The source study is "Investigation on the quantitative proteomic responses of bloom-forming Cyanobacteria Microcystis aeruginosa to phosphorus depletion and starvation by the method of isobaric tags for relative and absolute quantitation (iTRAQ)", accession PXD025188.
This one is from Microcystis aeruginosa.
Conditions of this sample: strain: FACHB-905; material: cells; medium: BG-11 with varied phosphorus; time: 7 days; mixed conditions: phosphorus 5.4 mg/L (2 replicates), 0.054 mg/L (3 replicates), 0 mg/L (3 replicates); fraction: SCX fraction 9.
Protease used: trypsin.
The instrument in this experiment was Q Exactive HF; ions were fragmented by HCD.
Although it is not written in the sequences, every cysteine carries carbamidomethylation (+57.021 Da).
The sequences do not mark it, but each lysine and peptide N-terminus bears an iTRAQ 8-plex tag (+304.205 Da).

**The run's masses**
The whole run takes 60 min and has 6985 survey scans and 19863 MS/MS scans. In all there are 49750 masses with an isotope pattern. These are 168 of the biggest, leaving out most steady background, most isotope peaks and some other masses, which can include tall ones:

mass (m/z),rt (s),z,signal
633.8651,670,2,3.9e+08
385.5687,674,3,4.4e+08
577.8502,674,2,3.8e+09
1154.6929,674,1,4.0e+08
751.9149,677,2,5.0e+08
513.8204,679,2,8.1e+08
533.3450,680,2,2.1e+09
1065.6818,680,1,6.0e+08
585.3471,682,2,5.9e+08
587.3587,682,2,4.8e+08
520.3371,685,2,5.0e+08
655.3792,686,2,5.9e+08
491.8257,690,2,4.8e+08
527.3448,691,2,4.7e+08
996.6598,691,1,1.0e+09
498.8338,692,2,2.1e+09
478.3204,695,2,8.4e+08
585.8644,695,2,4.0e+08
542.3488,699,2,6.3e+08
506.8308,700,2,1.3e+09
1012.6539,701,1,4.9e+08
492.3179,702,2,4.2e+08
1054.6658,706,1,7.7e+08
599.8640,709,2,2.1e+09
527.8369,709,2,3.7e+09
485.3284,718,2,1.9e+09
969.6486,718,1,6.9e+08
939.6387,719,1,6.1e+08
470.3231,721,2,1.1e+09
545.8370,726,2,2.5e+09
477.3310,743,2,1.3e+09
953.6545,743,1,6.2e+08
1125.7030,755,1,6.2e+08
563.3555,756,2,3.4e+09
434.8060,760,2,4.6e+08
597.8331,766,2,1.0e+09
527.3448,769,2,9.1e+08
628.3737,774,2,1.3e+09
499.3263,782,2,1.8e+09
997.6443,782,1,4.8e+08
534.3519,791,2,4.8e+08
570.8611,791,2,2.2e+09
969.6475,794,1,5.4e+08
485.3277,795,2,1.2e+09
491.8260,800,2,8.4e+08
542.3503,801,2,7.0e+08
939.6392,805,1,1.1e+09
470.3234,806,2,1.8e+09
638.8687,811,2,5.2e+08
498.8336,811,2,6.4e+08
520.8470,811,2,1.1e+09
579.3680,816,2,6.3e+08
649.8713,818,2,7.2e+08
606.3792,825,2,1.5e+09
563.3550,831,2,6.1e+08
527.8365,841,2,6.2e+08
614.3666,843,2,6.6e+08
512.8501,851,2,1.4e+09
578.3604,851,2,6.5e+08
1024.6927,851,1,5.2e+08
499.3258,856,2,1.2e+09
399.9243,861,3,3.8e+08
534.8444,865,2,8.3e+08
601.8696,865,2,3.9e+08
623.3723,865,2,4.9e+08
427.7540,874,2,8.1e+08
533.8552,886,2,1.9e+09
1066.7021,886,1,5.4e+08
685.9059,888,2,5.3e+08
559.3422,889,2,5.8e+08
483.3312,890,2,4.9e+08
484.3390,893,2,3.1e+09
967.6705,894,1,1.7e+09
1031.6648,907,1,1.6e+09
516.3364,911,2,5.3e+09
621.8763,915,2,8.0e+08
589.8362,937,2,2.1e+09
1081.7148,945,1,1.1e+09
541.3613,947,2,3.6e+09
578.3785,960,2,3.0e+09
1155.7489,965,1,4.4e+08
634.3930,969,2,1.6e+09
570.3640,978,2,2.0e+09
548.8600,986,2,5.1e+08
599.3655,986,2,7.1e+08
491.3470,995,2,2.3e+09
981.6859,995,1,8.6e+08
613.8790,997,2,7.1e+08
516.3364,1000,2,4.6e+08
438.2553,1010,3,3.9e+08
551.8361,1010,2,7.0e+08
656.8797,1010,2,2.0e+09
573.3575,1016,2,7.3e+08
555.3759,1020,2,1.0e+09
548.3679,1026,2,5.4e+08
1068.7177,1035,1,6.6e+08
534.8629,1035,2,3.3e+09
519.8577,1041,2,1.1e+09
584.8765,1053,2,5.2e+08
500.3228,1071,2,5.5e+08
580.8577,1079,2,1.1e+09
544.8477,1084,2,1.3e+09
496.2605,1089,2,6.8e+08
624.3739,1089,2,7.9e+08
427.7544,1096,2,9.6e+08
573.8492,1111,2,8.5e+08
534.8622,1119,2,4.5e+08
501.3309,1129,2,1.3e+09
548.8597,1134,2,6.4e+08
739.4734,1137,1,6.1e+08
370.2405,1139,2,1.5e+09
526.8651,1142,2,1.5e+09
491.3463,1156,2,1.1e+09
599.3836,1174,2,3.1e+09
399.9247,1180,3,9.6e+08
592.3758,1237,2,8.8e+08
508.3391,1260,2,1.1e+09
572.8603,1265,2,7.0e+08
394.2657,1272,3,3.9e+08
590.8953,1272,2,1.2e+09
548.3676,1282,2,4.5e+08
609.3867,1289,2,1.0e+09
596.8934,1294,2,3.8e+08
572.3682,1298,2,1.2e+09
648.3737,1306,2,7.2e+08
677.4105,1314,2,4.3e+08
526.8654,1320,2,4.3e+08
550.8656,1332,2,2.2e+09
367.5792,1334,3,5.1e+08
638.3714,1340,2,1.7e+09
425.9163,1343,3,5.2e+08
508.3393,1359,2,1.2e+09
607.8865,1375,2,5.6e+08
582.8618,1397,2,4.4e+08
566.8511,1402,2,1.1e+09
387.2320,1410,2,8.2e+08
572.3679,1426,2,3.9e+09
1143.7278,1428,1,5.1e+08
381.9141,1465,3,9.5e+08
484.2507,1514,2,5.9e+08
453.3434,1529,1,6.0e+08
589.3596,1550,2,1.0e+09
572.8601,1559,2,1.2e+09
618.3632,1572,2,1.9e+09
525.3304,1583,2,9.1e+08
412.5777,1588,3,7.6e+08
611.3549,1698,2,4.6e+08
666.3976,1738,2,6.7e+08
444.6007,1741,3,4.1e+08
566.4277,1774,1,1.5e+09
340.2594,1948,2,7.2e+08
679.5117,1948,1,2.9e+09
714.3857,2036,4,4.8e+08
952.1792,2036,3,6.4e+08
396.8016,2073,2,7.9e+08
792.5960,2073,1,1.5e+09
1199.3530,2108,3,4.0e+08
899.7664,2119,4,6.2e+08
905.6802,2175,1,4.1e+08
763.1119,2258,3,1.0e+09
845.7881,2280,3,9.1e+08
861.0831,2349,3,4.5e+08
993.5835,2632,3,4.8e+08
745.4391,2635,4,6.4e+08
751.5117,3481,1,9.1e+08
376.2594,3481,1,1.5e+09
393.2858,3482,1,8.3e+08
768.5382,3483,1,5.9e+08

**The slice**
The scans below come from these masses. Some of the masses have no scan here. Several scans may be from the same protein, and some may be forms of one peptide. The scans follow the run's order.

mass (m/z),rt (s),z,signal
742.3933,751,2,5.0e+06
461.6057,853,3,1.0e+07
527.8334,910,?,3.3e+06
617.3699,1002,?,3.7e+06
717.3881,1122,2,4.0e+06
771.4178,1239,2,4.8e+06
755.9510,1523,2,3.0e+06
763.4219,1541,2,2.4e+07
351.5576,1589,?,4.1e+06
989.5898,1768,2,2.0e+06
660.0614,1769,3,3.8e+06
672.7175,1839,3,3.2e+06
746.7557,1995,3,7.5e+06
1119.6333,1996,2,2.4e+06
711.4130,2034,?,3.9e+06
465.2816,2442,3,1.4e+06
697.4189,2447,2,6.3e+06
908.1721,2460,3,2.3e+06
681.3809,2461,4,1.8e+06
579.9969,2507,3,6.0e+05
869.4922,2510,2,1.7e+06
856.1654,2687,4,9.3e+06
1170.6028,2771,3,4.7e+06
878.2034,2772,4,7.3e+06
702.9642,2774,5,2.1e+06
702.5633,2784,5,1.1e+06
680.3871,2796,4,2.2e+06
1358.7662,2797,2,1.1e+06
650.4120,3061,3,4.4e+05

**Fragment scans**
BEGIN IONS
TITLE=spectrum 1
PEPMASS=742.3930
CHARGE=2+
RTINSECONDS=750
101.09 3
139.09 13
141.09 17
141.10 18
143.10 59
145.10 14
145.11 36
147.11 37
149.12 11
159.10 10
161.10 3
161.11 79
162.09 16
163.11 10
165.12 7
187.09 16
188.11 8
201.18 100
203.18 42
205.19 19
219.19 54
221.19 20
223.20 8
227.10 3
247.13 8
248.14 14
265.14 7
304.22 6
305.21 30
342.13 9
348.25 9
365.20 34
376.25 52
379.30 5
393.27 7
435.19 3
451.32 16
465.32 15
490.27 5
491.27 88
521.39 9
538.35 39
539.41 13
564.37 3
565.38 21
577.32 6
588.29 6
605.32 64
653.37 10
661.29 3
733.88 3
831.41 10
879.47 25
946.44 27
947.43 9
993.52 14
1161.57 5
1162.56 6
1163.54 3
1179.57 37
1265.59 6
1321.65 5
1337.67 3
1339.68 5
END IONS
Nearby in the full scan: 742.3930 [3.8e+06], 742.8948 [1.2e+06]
Fragment annotation: 305.21 -> tag ion | 342.13 -> int(PED) | 348.25 -> a1+ | 376.25 -> b1+ | 451.32 -> y1+ | 491.27 -> b2+ | 538.35 -> y2+ | 577.32 -> a3+ | 588.29 -> b3-NH3+ | 605.32 -> b3+ | 653.37 -> y3+ | 733.88 -> p-NH3++ | 831.41 -> b5+ | 879.47 -> y5+ | 946.44 -> b6+ | 993.52 -> y6+
Top candidate: ADNPEDSK
P(correct): 99%
Protein: ATP synthase subunit beta (atpD, B0JFM7)

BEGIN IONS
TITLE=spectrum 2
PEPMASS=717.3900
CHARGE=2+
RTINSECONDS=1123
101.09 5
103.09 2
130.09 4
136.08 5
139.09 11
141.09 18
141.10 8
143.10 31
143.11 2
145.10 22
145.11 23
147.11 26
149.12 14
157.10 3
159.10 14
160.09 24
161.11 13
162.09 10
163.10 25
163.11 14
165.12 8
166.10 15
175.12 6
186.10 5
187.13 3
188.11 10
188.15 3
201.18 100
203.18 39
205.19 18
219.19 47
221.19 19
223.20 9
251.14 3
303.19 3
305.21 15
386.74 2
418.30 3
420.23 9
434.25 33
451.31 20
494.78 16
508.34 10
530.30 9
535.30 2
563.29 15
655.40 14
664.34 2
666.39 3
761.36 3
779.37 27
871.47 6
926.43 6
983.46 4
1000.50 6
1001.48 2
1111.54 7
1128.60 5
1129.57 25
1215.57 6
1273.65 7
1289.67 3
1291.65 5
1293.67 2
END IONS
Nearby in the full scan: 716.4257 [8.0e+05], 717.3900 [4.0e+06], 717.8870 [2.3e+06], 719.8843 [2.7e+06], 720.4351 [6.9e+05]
Fragment annotation: 305.21 -> tag ion | 434.25 -> b1+ | 451.31 -> y1+ | 508.34 -> y2+ | 535.30 -> a2+ | 563.29 -> b2+ | 655.40 -> y3+ | 664.34 -> b3+ | 761.36 -> b4-H2O+ | 779.37 -> b4+ | 871.47 -> y5+ | 926.43 -> b5+ | 983.46 -> b6+
Top candidate: EQ(deam)TDFGK
P(correct): 99%
Protein: Glucose-1-phosphate adenylyltransferase (glgC, B0JJI5)

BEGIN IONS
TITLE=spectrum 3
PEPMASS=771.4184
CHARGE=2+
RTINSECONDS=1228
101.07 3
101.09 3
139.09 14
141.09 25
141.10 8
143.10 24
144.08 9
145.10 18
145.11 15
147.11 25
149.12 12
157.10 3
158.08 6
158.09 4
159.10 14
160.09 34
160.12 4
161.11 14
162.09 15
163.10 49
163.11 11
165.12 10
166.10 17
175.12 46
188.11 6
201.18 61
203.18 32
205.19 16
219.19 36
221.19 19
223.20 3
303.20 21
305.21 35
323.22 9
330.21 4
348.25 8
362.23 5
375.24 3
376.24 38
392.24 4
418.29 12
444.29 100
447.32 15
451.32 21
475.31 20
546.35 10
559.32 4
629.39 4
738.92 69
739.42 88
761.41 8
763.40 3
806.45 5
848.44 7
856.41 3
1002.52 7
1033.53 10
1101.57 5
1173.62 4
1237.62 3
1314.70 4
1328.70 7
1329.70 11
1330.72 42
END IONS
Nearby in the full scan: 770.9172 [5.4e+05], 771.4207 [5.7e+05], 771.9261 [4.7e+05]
Fragment annotation: 158.09 -> y1-NH3+ | 175.12 -> y1+ | 348.25 -> a1+ | 376.24 -> b1+ | 444.29 -> y4+ | 447.32 -> a2+ | 475.31 -> b2+ | 546.35 -> b3+ | 559.32 -> y5+ | 629.39 -> b4-CH4SO+ | 738.92 -> p-CH4SO++ | 739.42 -> p-CH4SO++ iso1 | 761.41 -> y7+ | 848.44 -> y8+ | 1101.57 -> y11-CH4SO+
Top candidate: AVAM(ox)STTDGLVR at M+1
P(correct): 99%
Protein: ATP synthase subunit beta (atpD, B0JFM7)

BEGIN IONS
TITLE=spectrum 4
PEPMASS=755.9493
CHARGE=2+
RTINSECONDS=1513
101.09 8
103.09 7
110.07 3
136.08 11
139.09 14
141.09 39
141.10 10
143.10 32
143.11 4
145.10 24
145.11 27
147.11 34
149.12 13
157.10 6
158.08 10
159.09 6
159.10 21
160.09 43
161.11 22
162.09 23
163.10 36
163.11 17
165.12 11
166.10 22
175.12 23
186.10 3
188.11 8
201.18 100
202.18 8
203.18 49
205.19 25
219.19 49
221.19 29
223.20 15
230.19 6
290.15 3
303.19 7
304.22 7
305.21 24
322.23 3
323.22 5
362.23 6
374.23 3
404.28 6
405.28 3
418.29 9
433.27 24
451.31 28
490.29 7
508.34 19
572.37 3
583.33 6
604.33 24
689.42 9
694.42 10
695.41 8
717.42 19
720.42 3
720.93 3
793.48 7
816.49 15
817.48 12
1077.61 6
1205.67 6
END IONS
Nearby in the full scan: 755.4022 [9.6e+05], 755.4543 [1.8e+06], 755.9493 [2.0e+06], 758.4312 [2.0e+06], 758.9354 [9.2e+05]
Fragment annotation: 159.09 -> immonium W | 305.21 -> tag ion | 405.28 -> a1+ | 433.27 -> b1+ | 451.31 -> y1+ | 490.29 -> b2+ | 508.34 -> y2+ | 604.33 -> b3+ | 689.42 -> a4+ | 694.42 -> y3+ | 717.42 -> b4+ | 793.48 -> y4+ | 816.49 -> b5+
Top candidate: QGNIVWGK at M+1
P(correct): 99%
Protein: Asparaginase (MAE_16860, B0JVH4)

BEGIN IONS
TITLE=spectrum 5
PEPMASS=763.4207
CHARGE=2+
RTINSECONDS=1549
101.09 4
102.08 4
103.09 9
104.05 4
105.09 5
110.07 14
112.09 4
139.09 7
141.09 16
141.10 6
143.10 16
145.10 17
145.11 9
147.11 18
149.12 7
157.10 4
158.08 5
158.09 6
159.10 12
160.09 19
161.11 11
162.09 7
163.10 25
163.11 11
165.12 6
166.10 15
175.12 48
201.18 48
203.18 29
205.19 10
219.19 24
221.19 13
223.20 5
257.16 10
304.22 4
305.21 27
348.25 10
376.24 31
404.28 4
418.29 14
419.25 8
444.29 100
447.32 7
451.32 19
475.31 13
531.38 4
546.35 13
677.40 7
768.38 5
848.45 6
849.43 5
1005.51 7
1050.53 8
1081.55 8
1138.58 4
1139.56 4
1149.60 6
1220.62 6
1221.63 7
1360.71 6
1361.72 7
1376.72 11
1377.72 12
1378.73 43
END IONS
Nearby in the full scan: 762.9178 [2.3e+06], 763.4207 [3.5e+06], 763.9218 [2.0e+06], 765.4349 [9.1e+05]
Fragment annotation: 104.05 -> immonium M | 112.09 -> immonium R-NH3 | 158.09 -> y1-NH3+ | 175.12 -> y1+ | 257.16 -> y2-NH3+ | 348.25 -> a1+ | 376.24 -> b1+ | 444.29 -> y4+ | 447.32 -> a2+ | 475.31 -> b2+ | 546.35 -> b3+ | 677.40 -> b4+ | 848.45 -> y8+ | 1050.53 -> y10+ | 1081.55 -> b8+ | 1138.58 -> b9+ | 1149.60 -> y11+
Top candidate: AVAMSTTDGLVR at M+1
P(correct): 99%
Protein: ATP synthase subunit beta (atpD, B0JFM7)

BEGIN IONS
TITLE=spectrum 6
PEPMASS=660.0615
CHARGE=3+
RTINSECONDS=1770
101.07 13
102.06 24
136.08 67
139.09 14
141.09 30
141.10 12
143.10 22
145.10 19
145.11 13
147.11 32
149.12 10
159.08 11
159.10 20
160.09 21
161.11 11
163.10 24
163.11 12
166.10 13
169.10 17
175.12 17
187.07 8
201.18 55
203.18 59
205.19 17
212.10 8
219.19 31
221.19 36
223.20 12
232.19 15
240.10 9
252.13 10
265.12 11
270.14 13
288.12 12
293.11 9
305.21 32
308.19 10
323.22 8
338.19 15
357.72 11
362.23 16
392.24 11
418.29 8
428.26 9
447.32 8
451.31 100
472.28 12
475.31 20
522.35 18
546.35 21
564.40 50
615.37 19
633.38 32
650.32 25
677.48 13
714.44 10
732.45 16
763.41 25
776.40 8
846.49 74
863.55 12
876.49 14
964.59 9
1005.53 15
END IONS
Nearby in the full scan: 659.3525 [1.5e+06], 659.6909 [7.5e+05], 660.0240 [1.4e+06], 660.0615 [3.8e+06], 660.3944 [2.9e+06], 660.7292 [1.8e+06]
Fragment annotation: 102.06 -> immonium E | 252.13 -> int(PAT-H2O) | 270.14 -> int(PAT) | 288.12 -> int(TGE) | 305.21 -> tag ion | 362.23 -> b1+ | 447.32 -> a2+ | 451.31 -> y1+ | 475.31 -> b2+ | 546.35 -> b3+ | 564.40 -> y2+ | 615.37 -> b4-H2O+ | 633.38 -> b4+ | 677.48 -> y3+ | 714.44 -> b5-H2O+ | 732.45 -> b5+ | 846.49 -> b6+ | 863.55 -> y5+ | 964.59 -> y6+
Top candidate: GIASVNPATGEILK
P(correct): 99%
Protein: Succinate-semialdehyde dehydrogenase [NAD(P)+] (MAE_25340, B0JI58)

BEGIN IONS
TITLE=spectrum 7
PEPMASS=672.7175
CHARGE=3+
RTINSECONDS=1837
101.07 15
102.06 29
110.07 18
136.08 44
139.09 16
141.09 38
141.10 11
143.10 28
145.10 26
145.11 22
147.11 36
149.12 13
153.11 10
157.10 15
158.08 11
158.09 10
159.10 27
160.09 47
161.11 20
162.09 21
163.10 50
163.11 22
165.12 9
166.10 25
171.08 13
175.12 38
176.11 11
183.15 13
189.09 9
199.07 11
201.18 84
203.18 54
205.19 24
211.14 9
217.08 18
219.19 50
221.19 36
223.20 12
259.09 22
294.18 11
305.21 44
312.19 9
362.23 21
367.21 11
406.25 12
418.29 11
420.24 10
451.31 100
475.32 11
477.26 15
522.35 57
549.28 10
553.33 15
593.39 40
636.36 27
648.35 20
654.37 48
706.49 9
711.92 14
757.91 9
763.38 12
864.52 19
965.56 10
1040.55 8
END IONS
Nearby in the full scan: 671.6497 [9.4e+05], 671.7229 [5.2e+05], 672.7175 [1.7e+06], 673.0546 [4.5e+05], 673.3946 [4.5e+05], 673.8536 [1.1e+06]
Fragment annotation: 102.06 -> immonium E | 305.21 -> tag ion | 312.19 -> int(TPL) | 406.25 -> b1+ | 451.31 -> y1+ | 522.35 -> y2+ | 553.33 -> b2+ | 593.39 -> y3+ | 636.36 -> b3-H2O+ | 654.37 -> b3+ | 965.56 -> b6+
Top candidate: TFTPLTSEELAAK
P(correct): 99%
Protein: Succinate-semialdehyde dehydrogenase [NAD(P)+] (MAE_25340, B0JI58)

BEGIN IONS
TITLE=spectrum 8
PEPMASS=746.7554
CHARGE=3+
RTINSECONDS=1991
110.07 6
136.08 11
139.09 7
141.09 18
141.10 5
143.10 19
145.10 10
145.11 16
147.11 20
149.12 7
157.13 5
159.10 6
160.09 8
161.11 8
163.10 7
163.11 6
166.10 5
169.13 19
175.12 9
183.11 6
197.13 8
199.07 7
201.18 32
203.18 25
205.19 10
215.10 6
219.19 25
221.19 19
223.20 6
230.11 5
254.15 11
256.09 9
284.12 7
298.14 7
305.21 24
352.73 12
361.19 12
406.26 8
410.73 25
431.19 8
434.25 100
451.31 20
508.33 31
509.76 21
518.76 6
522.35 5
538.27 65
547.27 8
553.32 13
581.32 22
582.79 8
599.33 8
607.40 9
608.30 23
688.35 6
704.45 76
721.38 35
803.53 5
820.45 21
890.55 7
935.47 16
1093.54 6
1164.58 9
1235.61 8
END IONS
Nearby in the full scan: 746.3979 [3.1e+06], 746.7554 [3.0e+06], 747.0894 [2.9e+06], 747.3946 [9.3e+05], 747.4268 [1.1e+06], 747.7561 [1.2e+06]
Fragment annotation: 230.11 -> int(TGA) | 254.15 -> int(PVG) | 305.21 -> tag ion | 352.73 -> y4++ | 451.31 -> y1+ | 508.33 -> y2+ | 607.40 -> y3+ | 608.30 -> b3+ | 704.45 -> y4+ | 721.38 -> b4+ | 820.45 -> b5+ | 890.55 -> y6+ | 935.47 -> b6+ | 1093.54 -> b8+ | 1164.58 -> b9+ | 1235.61 -> b10+
Top candidate: GMDIVDTGAAISVPVGK
P(correct): 99%
Protein: ATP synthase subunit beta (atpD, B0JFM7)

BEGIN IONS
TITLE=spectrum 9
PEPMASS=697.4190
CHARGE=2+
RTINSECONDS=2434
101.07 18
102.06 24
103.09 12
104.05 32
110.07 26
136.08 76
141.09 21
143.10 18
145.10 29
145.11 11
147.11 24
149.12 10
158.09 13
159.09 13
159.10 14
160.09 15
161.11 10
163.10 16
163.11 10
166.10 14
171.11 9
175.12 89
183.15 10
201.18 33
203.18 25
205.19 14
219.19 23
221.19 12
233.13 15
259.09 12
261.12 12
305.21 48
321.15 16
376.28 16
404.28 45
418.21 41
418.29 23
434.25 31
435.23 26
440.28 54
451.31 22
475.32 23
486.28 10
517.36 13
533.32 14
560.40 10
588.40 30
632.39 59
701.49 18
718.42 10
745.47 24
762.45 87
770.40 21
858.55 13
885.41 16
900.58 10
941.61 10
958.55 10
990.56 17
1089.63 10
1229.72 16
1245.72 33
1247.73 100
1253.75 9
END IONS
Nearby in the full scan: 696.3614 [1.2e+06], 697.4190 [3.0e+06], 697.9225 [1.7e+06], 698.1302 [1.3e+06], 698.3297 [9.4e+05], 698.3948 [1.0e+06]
Fragment annotation: 136.08 -> immonium Y | 158.09 -> y1-NH3+ | 175.12 -> y1+ | 321.15 -> y2-NH3+ | 376.28 -> a1+ | 404.28 -> b1+ | 418.21 -> y3-NH3+ | 435.23 -> y3+ | 517.36 -> b2+ | 632.39 -> b3+ | 745.47 -> b4+ | 762.45 -> y6+ | 858.55 -> b5+ | 941.61 -> b6-H2O+ | 990.56 -> y8+
Top candidate: VIDLLTPYR
P(correct): 99%
Protein: ATP synthase subunit beta (atpD, B0JFM7)

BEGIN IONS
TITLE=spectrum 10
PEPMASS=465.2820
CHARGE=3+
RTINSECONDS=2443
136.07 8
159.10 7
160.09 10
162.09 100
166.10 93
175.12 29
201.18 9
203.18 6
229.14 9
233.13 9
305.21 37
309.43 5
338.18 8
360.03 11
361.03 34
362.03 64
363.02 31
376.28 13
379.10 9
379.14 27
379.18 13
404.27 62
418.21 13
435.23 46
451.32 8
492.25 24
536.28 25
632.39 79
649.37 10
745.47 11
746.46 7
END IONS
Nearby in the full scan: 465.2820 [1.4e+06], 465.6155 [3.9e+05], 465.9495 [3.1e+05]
The same neutral mass as scan 9, in a different charge state and at about the same time. Recurring here: that scan's b1+, b3+, b4+, y1+ and y3+.
Fragment annotation: 136.07 -> immonium Y | 175.12 -> y1+ | 338.18 -> y2+ | 376.28 -> a1+ | 404.27 -> b1+ | 418.21 -> y3-NH3+ | 435.23 -> y3+ | 536.28 -> y4+ | 632.39 -> b3+ | 649.37 -> y5+ | 745.47 -> b4+
Top candidate: VIDLLTPYR
P(correct): 99%
Protein: ATP synthase subunit beta (atpD, B0JFM7)

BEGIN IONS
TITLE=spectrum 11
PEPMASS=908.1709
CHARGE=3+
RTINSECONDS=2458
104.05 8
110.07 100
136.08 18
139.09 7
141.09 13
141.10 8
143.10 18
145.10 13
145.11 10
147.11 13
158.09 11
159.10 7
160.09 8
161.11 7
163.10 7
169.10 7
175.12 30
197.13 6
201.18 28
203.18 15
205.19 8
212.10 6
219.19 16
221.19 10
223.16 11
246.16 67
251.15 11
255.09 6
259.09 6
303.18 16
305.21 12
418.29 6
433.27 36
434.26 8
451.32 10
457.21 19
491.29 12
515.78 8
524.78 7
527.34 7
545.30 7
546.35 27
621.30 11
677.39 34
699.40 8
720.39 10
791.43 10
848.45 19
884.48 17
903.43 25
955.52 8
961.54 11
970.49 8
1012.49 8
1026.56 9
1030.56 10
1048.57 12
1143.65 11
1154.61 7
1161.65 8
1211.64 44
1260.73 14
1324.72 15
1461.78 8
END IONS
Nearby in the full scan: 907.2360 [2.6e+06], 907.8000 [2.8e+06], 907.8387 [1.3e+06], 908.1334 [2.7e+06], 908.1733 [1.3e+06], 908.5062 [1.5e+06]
Fragment annotation: 110.07 -> immonium H | 141.10 -> int(AP-CO) | 158.09 -> y1-NH3+ | 169.10 -> int(AP) | 175.12 -> y1+ | 223.16 -> int(HL-CO) | 251.15 -> int(HL) | 303.18 -> y2+ | 305.21 -> tag ion | 491.29 -> b1+ | 545.30 -> y4+ | 699.40 -> b10++ | 720.39 -> b3+ | 791.43 -> b4+ | 848.45 -> b5+ | 884.48 -> y7+ | 955.52 -> y8+ | 961.54 -> b6+ | 1026.56 -> y9+ | 1030.56 -> b7-H2O+ | 1048.57 -> b7+ | 1143.65 -> b8-H2O+ | 1154.61 -> y11+ | 1161.65 -> b8+ | 1211.64 -> y12+ | 1260.73 -> b9+ | 1324.72 -> y13+ | 1461.78 -> y14+
Top candidate: WTQAGISIVHLGGAAAPIELEQR at M+1
P(correct): 99%
Protein: Zn-dependent hydrolase (MAE_23320, B0JH02)

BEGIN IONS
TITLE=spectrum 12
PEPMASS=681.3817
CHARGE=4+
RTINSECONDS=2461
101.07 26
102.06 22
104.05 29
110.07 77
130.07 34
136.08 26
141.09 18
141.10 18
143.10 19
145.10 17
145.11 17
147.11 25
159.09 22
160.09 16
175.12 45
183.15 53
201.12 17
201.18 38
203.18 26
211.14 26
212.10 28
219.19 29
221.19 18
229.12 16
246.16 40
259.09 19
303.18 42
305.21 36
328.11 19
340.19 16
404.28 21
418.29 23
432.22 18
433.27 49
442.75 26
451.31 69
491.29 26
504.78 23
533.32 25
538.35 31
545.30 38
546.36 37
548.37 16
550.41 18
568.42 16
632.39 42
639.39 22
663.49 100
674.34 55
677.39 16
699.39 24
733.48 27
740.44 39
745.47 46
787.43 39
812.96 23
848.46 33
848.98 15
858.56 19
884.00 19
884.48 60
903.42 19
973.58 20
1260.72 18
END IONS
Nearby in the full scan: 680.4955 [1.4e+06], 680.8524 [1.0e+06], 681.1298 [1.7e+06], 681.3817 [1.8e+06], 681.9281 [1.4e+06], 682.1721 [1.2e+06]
Fragment annotation: 101.07 -> immonium Q | 102.06 -> immonium E | 110.07 -> immonium H | 159.09 -> immonium W | 175.12 -> y1+ | 303.18 -> y2+ | 340.19 -> int(PIE) | 432.22 -> y3+ | 442.75 -> y7++ | 491.29 -> b1+ | 504.78 -> y9-H2O++ | 545.30 -> y4+ | 674.34 -> y5+ | 699.39 -> b10++ | 787.43 -> y6+ | 812.96 -> b13++ | 848.46 -> b5+ | 884.00 -> b15++ | 884.48 -> y7+ | 1260.72 -> b9+
Top candidate: WTQAGISIVHLGGAAAPIELEQR at M+1
P(correct): 99%
Protein: Zn-dependent hydrolase (MAE_23320, B0JH02)

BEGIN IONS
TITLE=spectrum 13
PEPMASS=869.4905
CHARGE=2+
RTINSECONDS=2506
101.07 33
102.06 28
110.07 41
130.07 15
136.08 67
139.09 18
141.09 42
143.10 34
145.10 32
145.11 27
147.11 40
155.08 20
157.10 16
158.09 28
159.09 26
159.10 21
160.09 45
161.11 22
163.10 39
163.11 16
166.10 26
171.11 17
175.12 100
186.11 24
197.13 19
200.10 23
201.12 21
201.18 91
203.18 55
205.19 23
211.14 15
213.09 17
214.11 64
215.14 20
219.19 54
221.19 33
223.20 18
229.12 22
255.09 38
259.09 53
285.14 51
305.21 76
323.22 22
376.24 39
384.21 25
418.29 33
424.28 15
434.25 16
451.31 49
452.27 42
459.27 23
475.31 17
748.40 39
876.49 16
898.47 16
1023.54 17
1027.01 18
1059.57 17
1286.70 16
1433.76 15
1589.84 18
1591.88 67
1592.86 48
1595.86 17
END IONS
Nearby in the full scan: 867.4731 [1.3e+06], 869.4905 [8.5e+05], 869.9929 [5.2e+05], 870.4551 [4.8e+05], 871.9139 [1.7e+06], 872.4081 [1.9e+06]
Fragment annotation: 101.07 -> immonium Q | 102.06 -> immonium E | 158.09 -> y1-NH3+ | 175.12 -> y1+ | 424.28 -> a1+ | 452.27 -> b1+ | 876.49 -> b6-H2O+ | 1023.54 -> b7+ | 1059.57 -> y11+ | 1286.70 -> y13+
Top candidate: FVQAGSEVSALLGR
P(correct): 90%
Protein: ATP synthase subunit beta (atpD, B0JFM7)

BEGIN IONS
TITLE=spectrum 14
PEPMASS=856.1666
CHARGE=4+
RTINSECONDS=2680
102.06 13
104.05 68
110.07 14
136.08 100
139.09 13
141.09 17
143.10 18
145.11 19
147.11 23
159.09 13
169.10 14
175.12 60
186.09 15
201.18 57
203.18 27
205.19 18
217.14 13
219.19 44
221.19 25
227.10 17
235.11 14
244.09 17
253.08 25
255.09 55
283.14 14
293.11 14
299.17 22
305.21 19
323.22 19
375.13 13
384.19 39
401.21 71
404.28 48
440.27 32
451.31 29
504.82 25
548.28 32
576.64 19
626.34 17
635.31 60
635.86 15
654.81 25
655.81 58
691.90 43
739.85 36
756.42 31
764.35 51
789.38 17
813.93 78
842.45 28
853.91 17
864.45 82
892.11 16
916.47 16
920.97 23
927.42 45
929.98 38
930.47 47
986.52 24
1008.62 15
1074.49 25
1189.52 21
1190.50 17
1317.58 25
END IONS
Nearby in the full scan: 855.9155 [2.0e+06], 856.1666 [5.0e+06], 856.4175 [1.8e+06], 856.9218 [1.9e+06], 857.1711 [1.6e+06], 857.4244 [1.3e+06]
Fragment annotation: 102.06 -> immonium E | 104.05 -> immonium M | 136.08 -> immonium Y | 175.12 -> y1+ | 227.10 -> int(PE) | 235.11 -> int(SF) | 244.09 -> int(GAD) | 293.11 -> int(YE) | 305.21 -> tag ion | 375.13 -> int(MGAD) | 384.19 -> y3-NH3+ | 401.21 -> y3+ | 404.28 -> b1+ | 504.82 -> b4++ | 548.28 -> y4+ | 626.34 -> b6-H2O++ | 635.31 -> y5+ | 691.90 -> b7++ | 756.42 -> b8++ | 764.35 -> y6+ | 813.93 -> b9++ | 864.45 -> b10++ | 920.97 -> b11-H2O++ | 927.42 -> y7+ | 929.98 -> b11++ | 930.47 -> b11++ iso1 | 986.52 -> b12++ | 1008.62 -> b4+ | 1074.49 -> y8+ | 1189.52 -> y9+ | 1317.58 -> y11+
Top candidate: VGKDCTIEDTMLMGADFYESFPER at M+2
P(correct): 99%
Protein: Glucose-1-phosphate adenylyltransferase (glgC, B0JJI5)

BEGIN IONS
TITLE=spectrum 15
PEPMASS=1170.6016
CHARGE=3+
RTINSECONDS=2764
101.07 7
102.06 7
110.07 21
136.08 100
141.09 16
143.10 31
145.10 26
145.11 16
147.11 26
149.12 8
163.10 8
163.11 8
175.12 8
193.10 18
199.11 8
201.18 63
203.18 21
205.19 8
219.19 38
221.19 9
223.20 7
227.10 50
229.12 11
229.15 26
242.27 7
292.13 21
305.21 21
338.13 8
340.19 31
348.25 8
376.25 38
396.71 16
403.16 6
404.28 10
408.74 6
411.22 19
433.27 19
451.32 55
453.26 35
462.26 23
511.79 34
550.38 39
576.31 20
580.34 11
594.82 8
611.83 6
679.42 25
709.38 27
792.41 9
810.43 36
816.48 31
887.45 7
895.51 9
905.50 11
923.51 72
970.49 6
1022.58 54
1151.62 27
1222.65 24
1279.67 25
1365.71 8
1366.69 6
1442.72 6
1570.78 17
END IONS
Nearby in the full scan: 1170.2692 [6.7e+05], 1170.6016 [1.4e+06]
Fragment annotation: 101.07 -> immonium Q | 102.06 -> immonium E | 110.07 -> immonium H | 136.08 -> immonium Y | 199.11 -> int(PE-CO) | 227.10 -> int(PE) | 229.12 -> int(VE) | 292.13 -> int(YQ) | 305.21 -> tag ion | 340.19 -> int(PEL) | 348.25 -> a1+ | 376.25 -> b1+ | 403.16 -> int(ECL) | 408.74 -> y4++ | 433.27 -> b2+ | 451.32 -> y1+ | 550.38 -> y2+ | 580.34 -> b3+ | 679.42 -> y3+ | 709.38 -> b4+ | 792.41 -> b5-H2O+ | 810.43 -> b5+ | 816.48 -> y4+ | 895.51 -> a6+ | 905.50 -> b6-H2O+ | 923.51 -> b6+ | 1022.58 -> b7+ | 1151.62 -> b8+ | 1222.65 -> b9+ | 1279.67 -> b10+ | 1365.71 -> y8+ | 1442.72 -> b11+ | 1570.78 -> b12+
Top candidate: AGFETLVEAGYQPELAYFECLHEVK at M+1
P(correct): 99%
Protein: Ketol-acid reductoisomerase (NADP(+)) (ilvC, B0JRP2)

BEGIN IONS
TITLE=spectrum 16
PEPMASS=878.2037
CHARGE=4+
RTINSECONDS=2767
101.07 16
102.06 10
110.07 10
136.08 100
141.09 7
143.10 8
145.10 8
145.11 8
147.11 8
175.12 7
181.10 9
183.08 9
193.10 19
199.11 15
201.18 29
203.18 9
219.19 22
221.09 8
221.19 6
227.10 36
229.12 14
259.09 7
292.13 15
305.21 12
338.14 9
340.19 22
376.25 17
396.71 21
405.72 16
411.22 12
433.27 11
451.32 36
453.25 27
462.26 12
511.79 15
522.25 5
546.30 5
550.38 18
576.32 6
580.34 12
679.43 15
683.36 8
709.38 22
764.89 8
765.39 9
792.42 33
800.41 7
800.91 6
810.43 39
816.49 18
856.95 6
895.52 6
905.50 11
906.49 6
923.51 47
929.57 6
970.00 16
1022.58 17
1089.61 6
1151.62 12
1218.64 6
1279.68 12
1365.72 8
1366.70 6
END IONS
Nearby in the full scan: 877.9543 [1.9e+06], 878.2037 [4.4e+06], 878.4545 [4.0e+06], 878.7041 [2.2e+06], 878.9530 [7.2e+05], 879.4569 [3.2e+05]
Fragment annotation: 101.07 -> immonium Q | 102.06 -> immonium E | 110.07 -> immonium H | 136.08 -> immonium Y | 193.10 -> int(GY-CO) | 199.11 -> int(PE-CO) | 221.09 -> int(GY) | 227.10 -> int(PE) | 229.12 -> int(VE) | 292.13 -> int(YQ) | 340.19 -> int(PEL) | 376.25 -> b1+ | 411.22 -> int(PELA) | 433.27 -> b2+ | 451.32 -> y1+ | 550.38 -> y2+ | 580.34 -> b3+ | 679.43 -> y3+ | 683.36 -> y8++ | 709.38 -> b4+ | 764.89 -> y9++ | 765.39 -> y9++ iso1 | 792.42 -> b5-H2O+ | 800.41 -> y10++ | 810.43 -> b5+ | 816.49 -> y4+ | 856.95 -> y11++ | 895.52 -> a6+ | 905.50 -> b6-H2O+ | 923.51 -> b6+ | 929.57 -> y5+ | 970.00 -> y13++ | 1022.58 -> b7+ | 1089.61 -> y6+ | 1151.62 -> b8+ | 1218.64 -> y7+ | 1279.68 -> b10+ | 1365.72 -> y8+
Top candidate: AGFETLVEAGYQPELAYFECLHEVK at M+1
P(correct): 98%
Protein: Ketol-acid reductoisomerase (NADP(+)) (ilvC, B0JRP2)

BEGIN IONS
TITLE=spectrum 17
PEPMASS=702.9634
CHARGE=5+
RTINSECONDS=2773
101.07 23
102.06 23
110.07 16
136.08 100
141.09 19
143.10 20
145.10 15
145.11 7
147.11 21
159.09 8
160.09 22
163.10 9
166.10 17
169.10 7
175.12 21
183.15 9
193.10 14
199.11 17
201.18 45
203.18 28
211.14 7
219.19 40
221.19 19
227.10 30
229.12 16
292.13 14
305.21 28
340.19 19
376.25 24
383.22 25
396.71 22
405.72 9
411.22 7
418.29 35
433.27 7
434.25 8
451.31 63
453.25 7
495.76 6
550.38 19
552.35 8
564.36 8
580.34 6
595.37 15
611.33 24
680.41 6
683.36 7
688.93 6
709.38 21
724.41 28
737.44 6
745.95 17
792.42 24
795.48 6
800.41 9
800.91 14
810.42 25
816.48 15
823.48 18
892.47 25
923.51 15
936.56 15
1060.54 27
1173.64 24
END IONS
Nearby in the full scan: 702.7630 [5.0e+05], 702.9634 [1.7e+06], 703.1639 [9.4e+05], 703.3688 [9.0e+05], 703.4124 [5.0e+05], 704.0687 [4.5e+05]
Fragment annotation: 101.07 -> immonium Q | 102.06 -> immonium E | 110.07 -> immonium H | 136.08 -> immonium Y | 292.13 -> int(AGY) | 305.21 -> tag ion | 340.19 -> int(PEL) | 376.25 -> b1+ | 411.22 -> int(PELA) | 433.27 -> b2+ | 451.31 -> y1+ | 550.38 -> y2+ | 580.34 -> b3+ | 683.36 -> y8++ | 709.38 -> b4+ | 792.42 -> b5-H2O+ | 800.41 -> y10++ | 800.91 -> y10++ iso1 | 810.42 -> b5+ | 816.48 -> y4+ | 923.51 -> b6+
Top candidate: AGFETLVEAGYQPELAYFECLHEVK at M+2
P(correct): 85%
Protein: Ketol-acid reductoisomerase (NADP(+)) (ilvC, B0JRP2)

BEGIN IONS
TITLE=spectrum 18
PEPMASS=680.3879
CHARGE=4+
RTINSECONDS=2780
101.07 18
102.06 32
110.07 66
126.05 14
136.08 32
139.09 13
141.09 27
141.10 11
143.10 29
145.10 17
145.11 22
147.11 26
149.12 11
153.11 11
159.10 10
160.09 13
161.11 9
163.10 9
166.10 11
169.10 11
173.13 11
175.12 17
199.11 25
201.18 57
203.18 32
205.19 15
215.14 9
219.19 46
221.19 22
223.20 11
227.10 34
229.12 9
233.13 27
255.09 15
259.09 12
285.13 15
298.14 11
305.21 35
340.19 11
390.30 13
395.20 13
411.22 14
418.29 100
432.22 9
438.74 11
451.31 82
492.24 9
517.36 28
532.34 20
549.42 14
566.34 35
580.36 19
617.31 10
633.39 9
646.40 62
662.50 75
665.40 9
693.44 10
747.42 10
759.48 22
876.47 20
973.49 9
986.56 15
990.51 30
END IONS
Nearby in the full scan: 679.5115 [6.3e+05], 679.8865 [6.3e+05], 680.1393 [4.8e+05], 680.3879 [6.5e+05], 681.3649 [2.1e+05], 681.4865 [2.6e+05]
Fragment annotation: 102.06 -> immonium E | 110.07 -> immonium H | 136.08 -> immonium Y | 305.21 -> tag ion | 340.19 -> int(ELP) | 390.30 -> a1+ | 411.22 -> int(PEIA) | 418.29 -> b1+ | 451.31 -> y1+ | 517.36 -> b2+ | 566.34 -> y2+ | 646.40 -> b3+ | 665.40 -> y3+ | 759.48 -> b4+
Top candidate: IVELPEIAIFHYGYTVDK at M+3
P(correct): 90%
Protein: Probable glycosyl transferase (MAE_33430, B0JM80)

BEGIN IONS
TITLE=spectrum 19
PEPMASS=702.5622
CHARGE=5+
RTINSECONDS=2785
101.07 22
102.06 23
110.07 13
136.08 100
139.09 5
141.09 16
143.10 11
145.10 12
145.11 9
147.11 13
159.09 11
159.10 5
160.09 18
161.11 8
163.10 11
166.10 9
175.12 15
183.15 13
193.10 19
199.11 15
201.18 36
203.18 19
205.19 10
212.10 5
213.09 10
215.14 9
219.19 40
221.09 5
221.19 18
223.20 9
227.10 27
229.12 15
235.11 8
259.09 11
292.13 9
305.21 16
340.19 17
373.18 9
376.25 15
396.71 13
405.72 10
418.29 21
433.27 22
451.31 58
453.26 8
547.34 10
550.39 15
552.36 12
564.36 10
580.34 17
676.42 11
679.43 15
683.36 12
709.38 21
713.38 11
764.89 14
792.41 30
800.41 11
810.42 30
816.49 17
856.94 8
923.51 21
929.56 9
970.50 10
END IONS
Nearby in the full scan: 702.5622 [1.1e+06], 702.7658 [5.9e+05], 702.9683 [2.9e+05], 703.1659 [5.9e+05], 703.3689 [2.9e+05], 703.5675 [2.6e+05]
Fragment annotation: 101.07 -> immonium Q | 102.06 -> immonium E | 110.07 -> immonium H | 136.08 -> immonium Y | 193.10 -> int(GY-CO) | 199.11 -> int(PE-CO) | 215.14 -> int(TL) | 221.09 -> int(GY) | 227.10 -> int(PE) | 229.12 -> int(VE) | 292.13 -> int(YQ) | 305.21 -> tag ion | 340.19 -> int(PEL) | 376.25 -> b1+ | 433.27 -> b2+ | 451.31 -> y1+ | 550.39 -> y2+ | 580.34 -> b3+ | 679.43 -> y3+ | 683.36 -> y8++ | 709.38 -> b4+ | 764.89 -> y9++ | 792.41 -> b5-H2O+ | 800.41 -> y10++ | 810.42 -> b5+ | 816.49 -> y4+ | 856.94 -> y11++ | 923.51 -> b6+ | 929.56 -> y5+
Top candidate: AGFETLVEAGYQPELAYFECLHEVK
P(correct): 99%
Protein: Ketol-acid reductoisomerase (NADP(+)) (ilvC, B0JRP2)

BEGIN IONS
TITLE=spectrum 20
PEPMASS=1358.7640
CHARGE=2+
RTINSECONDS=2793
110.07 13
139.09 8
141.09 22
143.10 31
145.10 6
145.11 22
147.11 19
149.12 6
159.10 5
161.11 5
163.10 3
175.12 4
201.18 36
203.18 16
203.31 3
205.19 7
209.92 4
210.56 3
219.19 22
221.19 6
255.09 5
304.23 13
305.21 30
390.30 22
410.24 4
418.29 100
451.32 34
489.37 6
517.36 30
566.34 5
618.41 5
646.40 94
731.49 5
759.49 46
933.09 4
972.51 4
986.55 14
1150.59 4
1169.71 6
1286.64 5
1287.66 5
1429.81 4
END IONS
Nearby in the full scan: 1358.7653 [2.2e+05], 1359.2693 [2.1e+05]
Fragment annotation: 110.07 -> immonium H | 305.21 -> tag ion | 390.30 -> a1+ | 418.29 -> b1+ | 451.32 -> y1+ | 489.37 -> a2+ | 517.36 -> b2+ | 566.34 -> y2+ | 618.41 -> a3+ | 646.40 -> b3+ | 731.49 -> a4+ | 759.49 -> b4+ | 986.55 -> y6+ | 1169.71 -> b8+ | 1286.64 -> y8+
Top candidate: IVELPEIAIFHYGYTVDK at M+1
P(correct): 90%
Protein: Probable glycosyl transferase (MAE_33430, B0JM80)

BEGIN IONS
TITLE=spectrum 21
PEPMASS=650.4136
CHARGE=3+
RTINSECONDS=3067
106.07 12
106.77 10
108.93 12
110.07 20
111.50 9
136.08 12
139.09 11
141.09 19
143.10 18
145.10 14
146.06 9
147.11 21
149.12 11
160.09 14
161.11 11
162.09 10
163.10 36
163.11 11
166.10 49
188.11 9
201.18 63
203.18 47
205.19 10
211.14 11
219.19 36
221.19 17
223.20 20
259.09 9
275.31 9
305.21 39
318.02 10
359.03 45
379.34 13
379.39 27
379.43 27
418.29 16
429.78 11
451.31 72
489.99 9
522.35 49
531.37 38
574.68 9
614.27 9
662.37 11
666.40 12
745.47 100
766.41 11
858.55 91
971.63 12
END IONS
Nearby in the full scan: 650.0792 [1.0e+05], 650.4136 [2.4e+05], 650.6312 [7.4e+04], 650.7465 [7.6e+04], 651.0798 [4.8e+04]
Fragment annotation: 305.21 -> tag ion | 418.29 -> b1+ | 451.31 -> y1+ | 522.35 -> y2+ | 531.37 -> b2+ | 745.47 -> b4+ | 858.55 -> b5+ | 971.63 -> b6+
Top candidate: LIVDLIVEGGLAK at M+1
P(correct): 99%
Protein: Ketol-acid reductoisomerase (NADP(+)) (ilvC, B0JRP2)

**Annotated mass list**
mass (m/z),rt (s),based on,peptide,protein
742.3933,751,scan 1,ADNPEDSK,atpD
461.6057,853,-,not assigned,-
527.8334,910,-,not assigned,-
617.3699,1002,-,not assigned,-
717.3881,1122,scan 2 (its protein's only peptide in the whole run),EQ(deam)TDFGK,glgC (rests on one peptide)
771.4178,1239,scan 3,AVAM(ox)STTDGLVR at M+1,atpD
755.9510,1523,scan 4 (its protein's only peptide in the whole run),QGNIVWGK at M+1,Asparaginase (B0JVH4) (rests on one peptide)
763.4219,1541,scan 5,AVAMSTTDGLVR at M+1,atpD
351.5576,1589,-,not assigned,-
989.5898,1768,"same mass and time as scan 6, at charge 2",GIASVNPATGEILK,Succinate-semialdehyde dehydrogenase [NAD(P)+] (B0JI58)
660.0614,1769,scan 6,GIASVNPATGEILK,Succinate-semialdehyde dehydrogenase [NAD(P)+] (B0JI58)
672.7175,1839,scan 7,TFTPLTSEELAAK,Succinate-semialdehyde dehydrogenase [NAD(P)+] (B0JI58)
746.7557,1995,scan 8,GMDIVDTGAAISVPVGK,atpD
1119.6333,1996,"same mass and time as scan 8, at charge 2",GMDIVDTGAAISVPVGK,atpD
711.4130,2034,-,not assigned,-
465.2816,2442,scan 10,VIDLLTPYR,atpD
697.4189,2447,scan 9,VIDLLTPYR,atpD
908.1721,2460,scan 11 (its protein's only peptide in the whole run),WTQAGISIVHLGGAAAPIELEQR at M+1,Zn-dependent hydrolase (B0JH02) (rests on one peptide)
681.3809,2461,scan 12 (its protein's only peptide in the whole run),WTQAGISIVHLGGAAAPIELEQR at M+1,Zn-dependent hydrolase (B0JH02) (rests on one peptide)
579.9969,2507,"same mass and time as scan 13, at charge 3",FVQAGSEVSALLGR,atpD
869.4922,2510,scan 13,FVQAGSEVSALLGR,atpD
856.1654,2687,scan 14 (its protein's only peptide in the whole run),VGKDCTIEDTMLMGADFYESFPER at M+2,glgC (rests on one peptide)
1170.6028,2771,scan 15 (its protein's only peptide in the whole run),AGFETLVEAGYQPELAYFECLHEVK at M+1,ilvC (rests on one peptide)
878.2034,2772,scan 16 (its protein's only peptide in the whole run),AGFETLVEAGYQPELAYFECLHEVK at M+1,ilvC (rests on one peptide)
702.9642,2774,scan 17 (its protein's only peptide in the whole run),AGFETLVEAGYQPELAYFECLHEVK at M+2,ilvC (rests on one peptide)
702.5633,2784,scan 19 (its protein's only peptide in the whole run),AGFETLVEAGYQPELAYFECLHEVK,ilvC (rests on one peptide)
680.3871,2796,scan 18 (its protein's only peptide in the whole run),IVELPEIAIFHYGYTVDK at M+3,Probable glycosyl transferase (B0JM80) (rests on one peptide)
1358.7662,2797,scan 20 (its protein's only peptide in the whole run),IVELPEIAIFHYGYTVDK at M+1,Probable glycosyl transferase (B0JM80) (rests on one peptide)
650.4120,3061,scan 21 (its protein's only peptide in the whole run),LIVDLIVEGGLAK at M+1,ilvC (rests on one peptide)

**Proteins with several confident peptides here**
- Scans 1, 3, 5, 8, 9, 10 and 13: 5 peptides of ATP synthase subunit beta (atpD, B0JFM7). These scans cover residues 65-93, 144-152, 213-220 and 267-280 of its 482 residues.
- Scans 2 and 14: 2 peptides of Glucose-1-phosphate adenylyltransferase (glgC, B0JJI5). These scans cover residues 229-235 and 333-356 of its 429 residues.
- Scans 6 and 7: 2 peptides of Succinate-semialdehyde dehydrogenase [NAD(P)+] (MAE_25340, B0JI58). These scans cover residues 2-28 of its 454 residues.
- Scans 15, 16, 17, 19 and 21: 2 peptides of Ketol-acid reductoisomerase (NADP(+)) (ilvC, B0JRP2). These scans cover residues 209-246 of its 330 residues.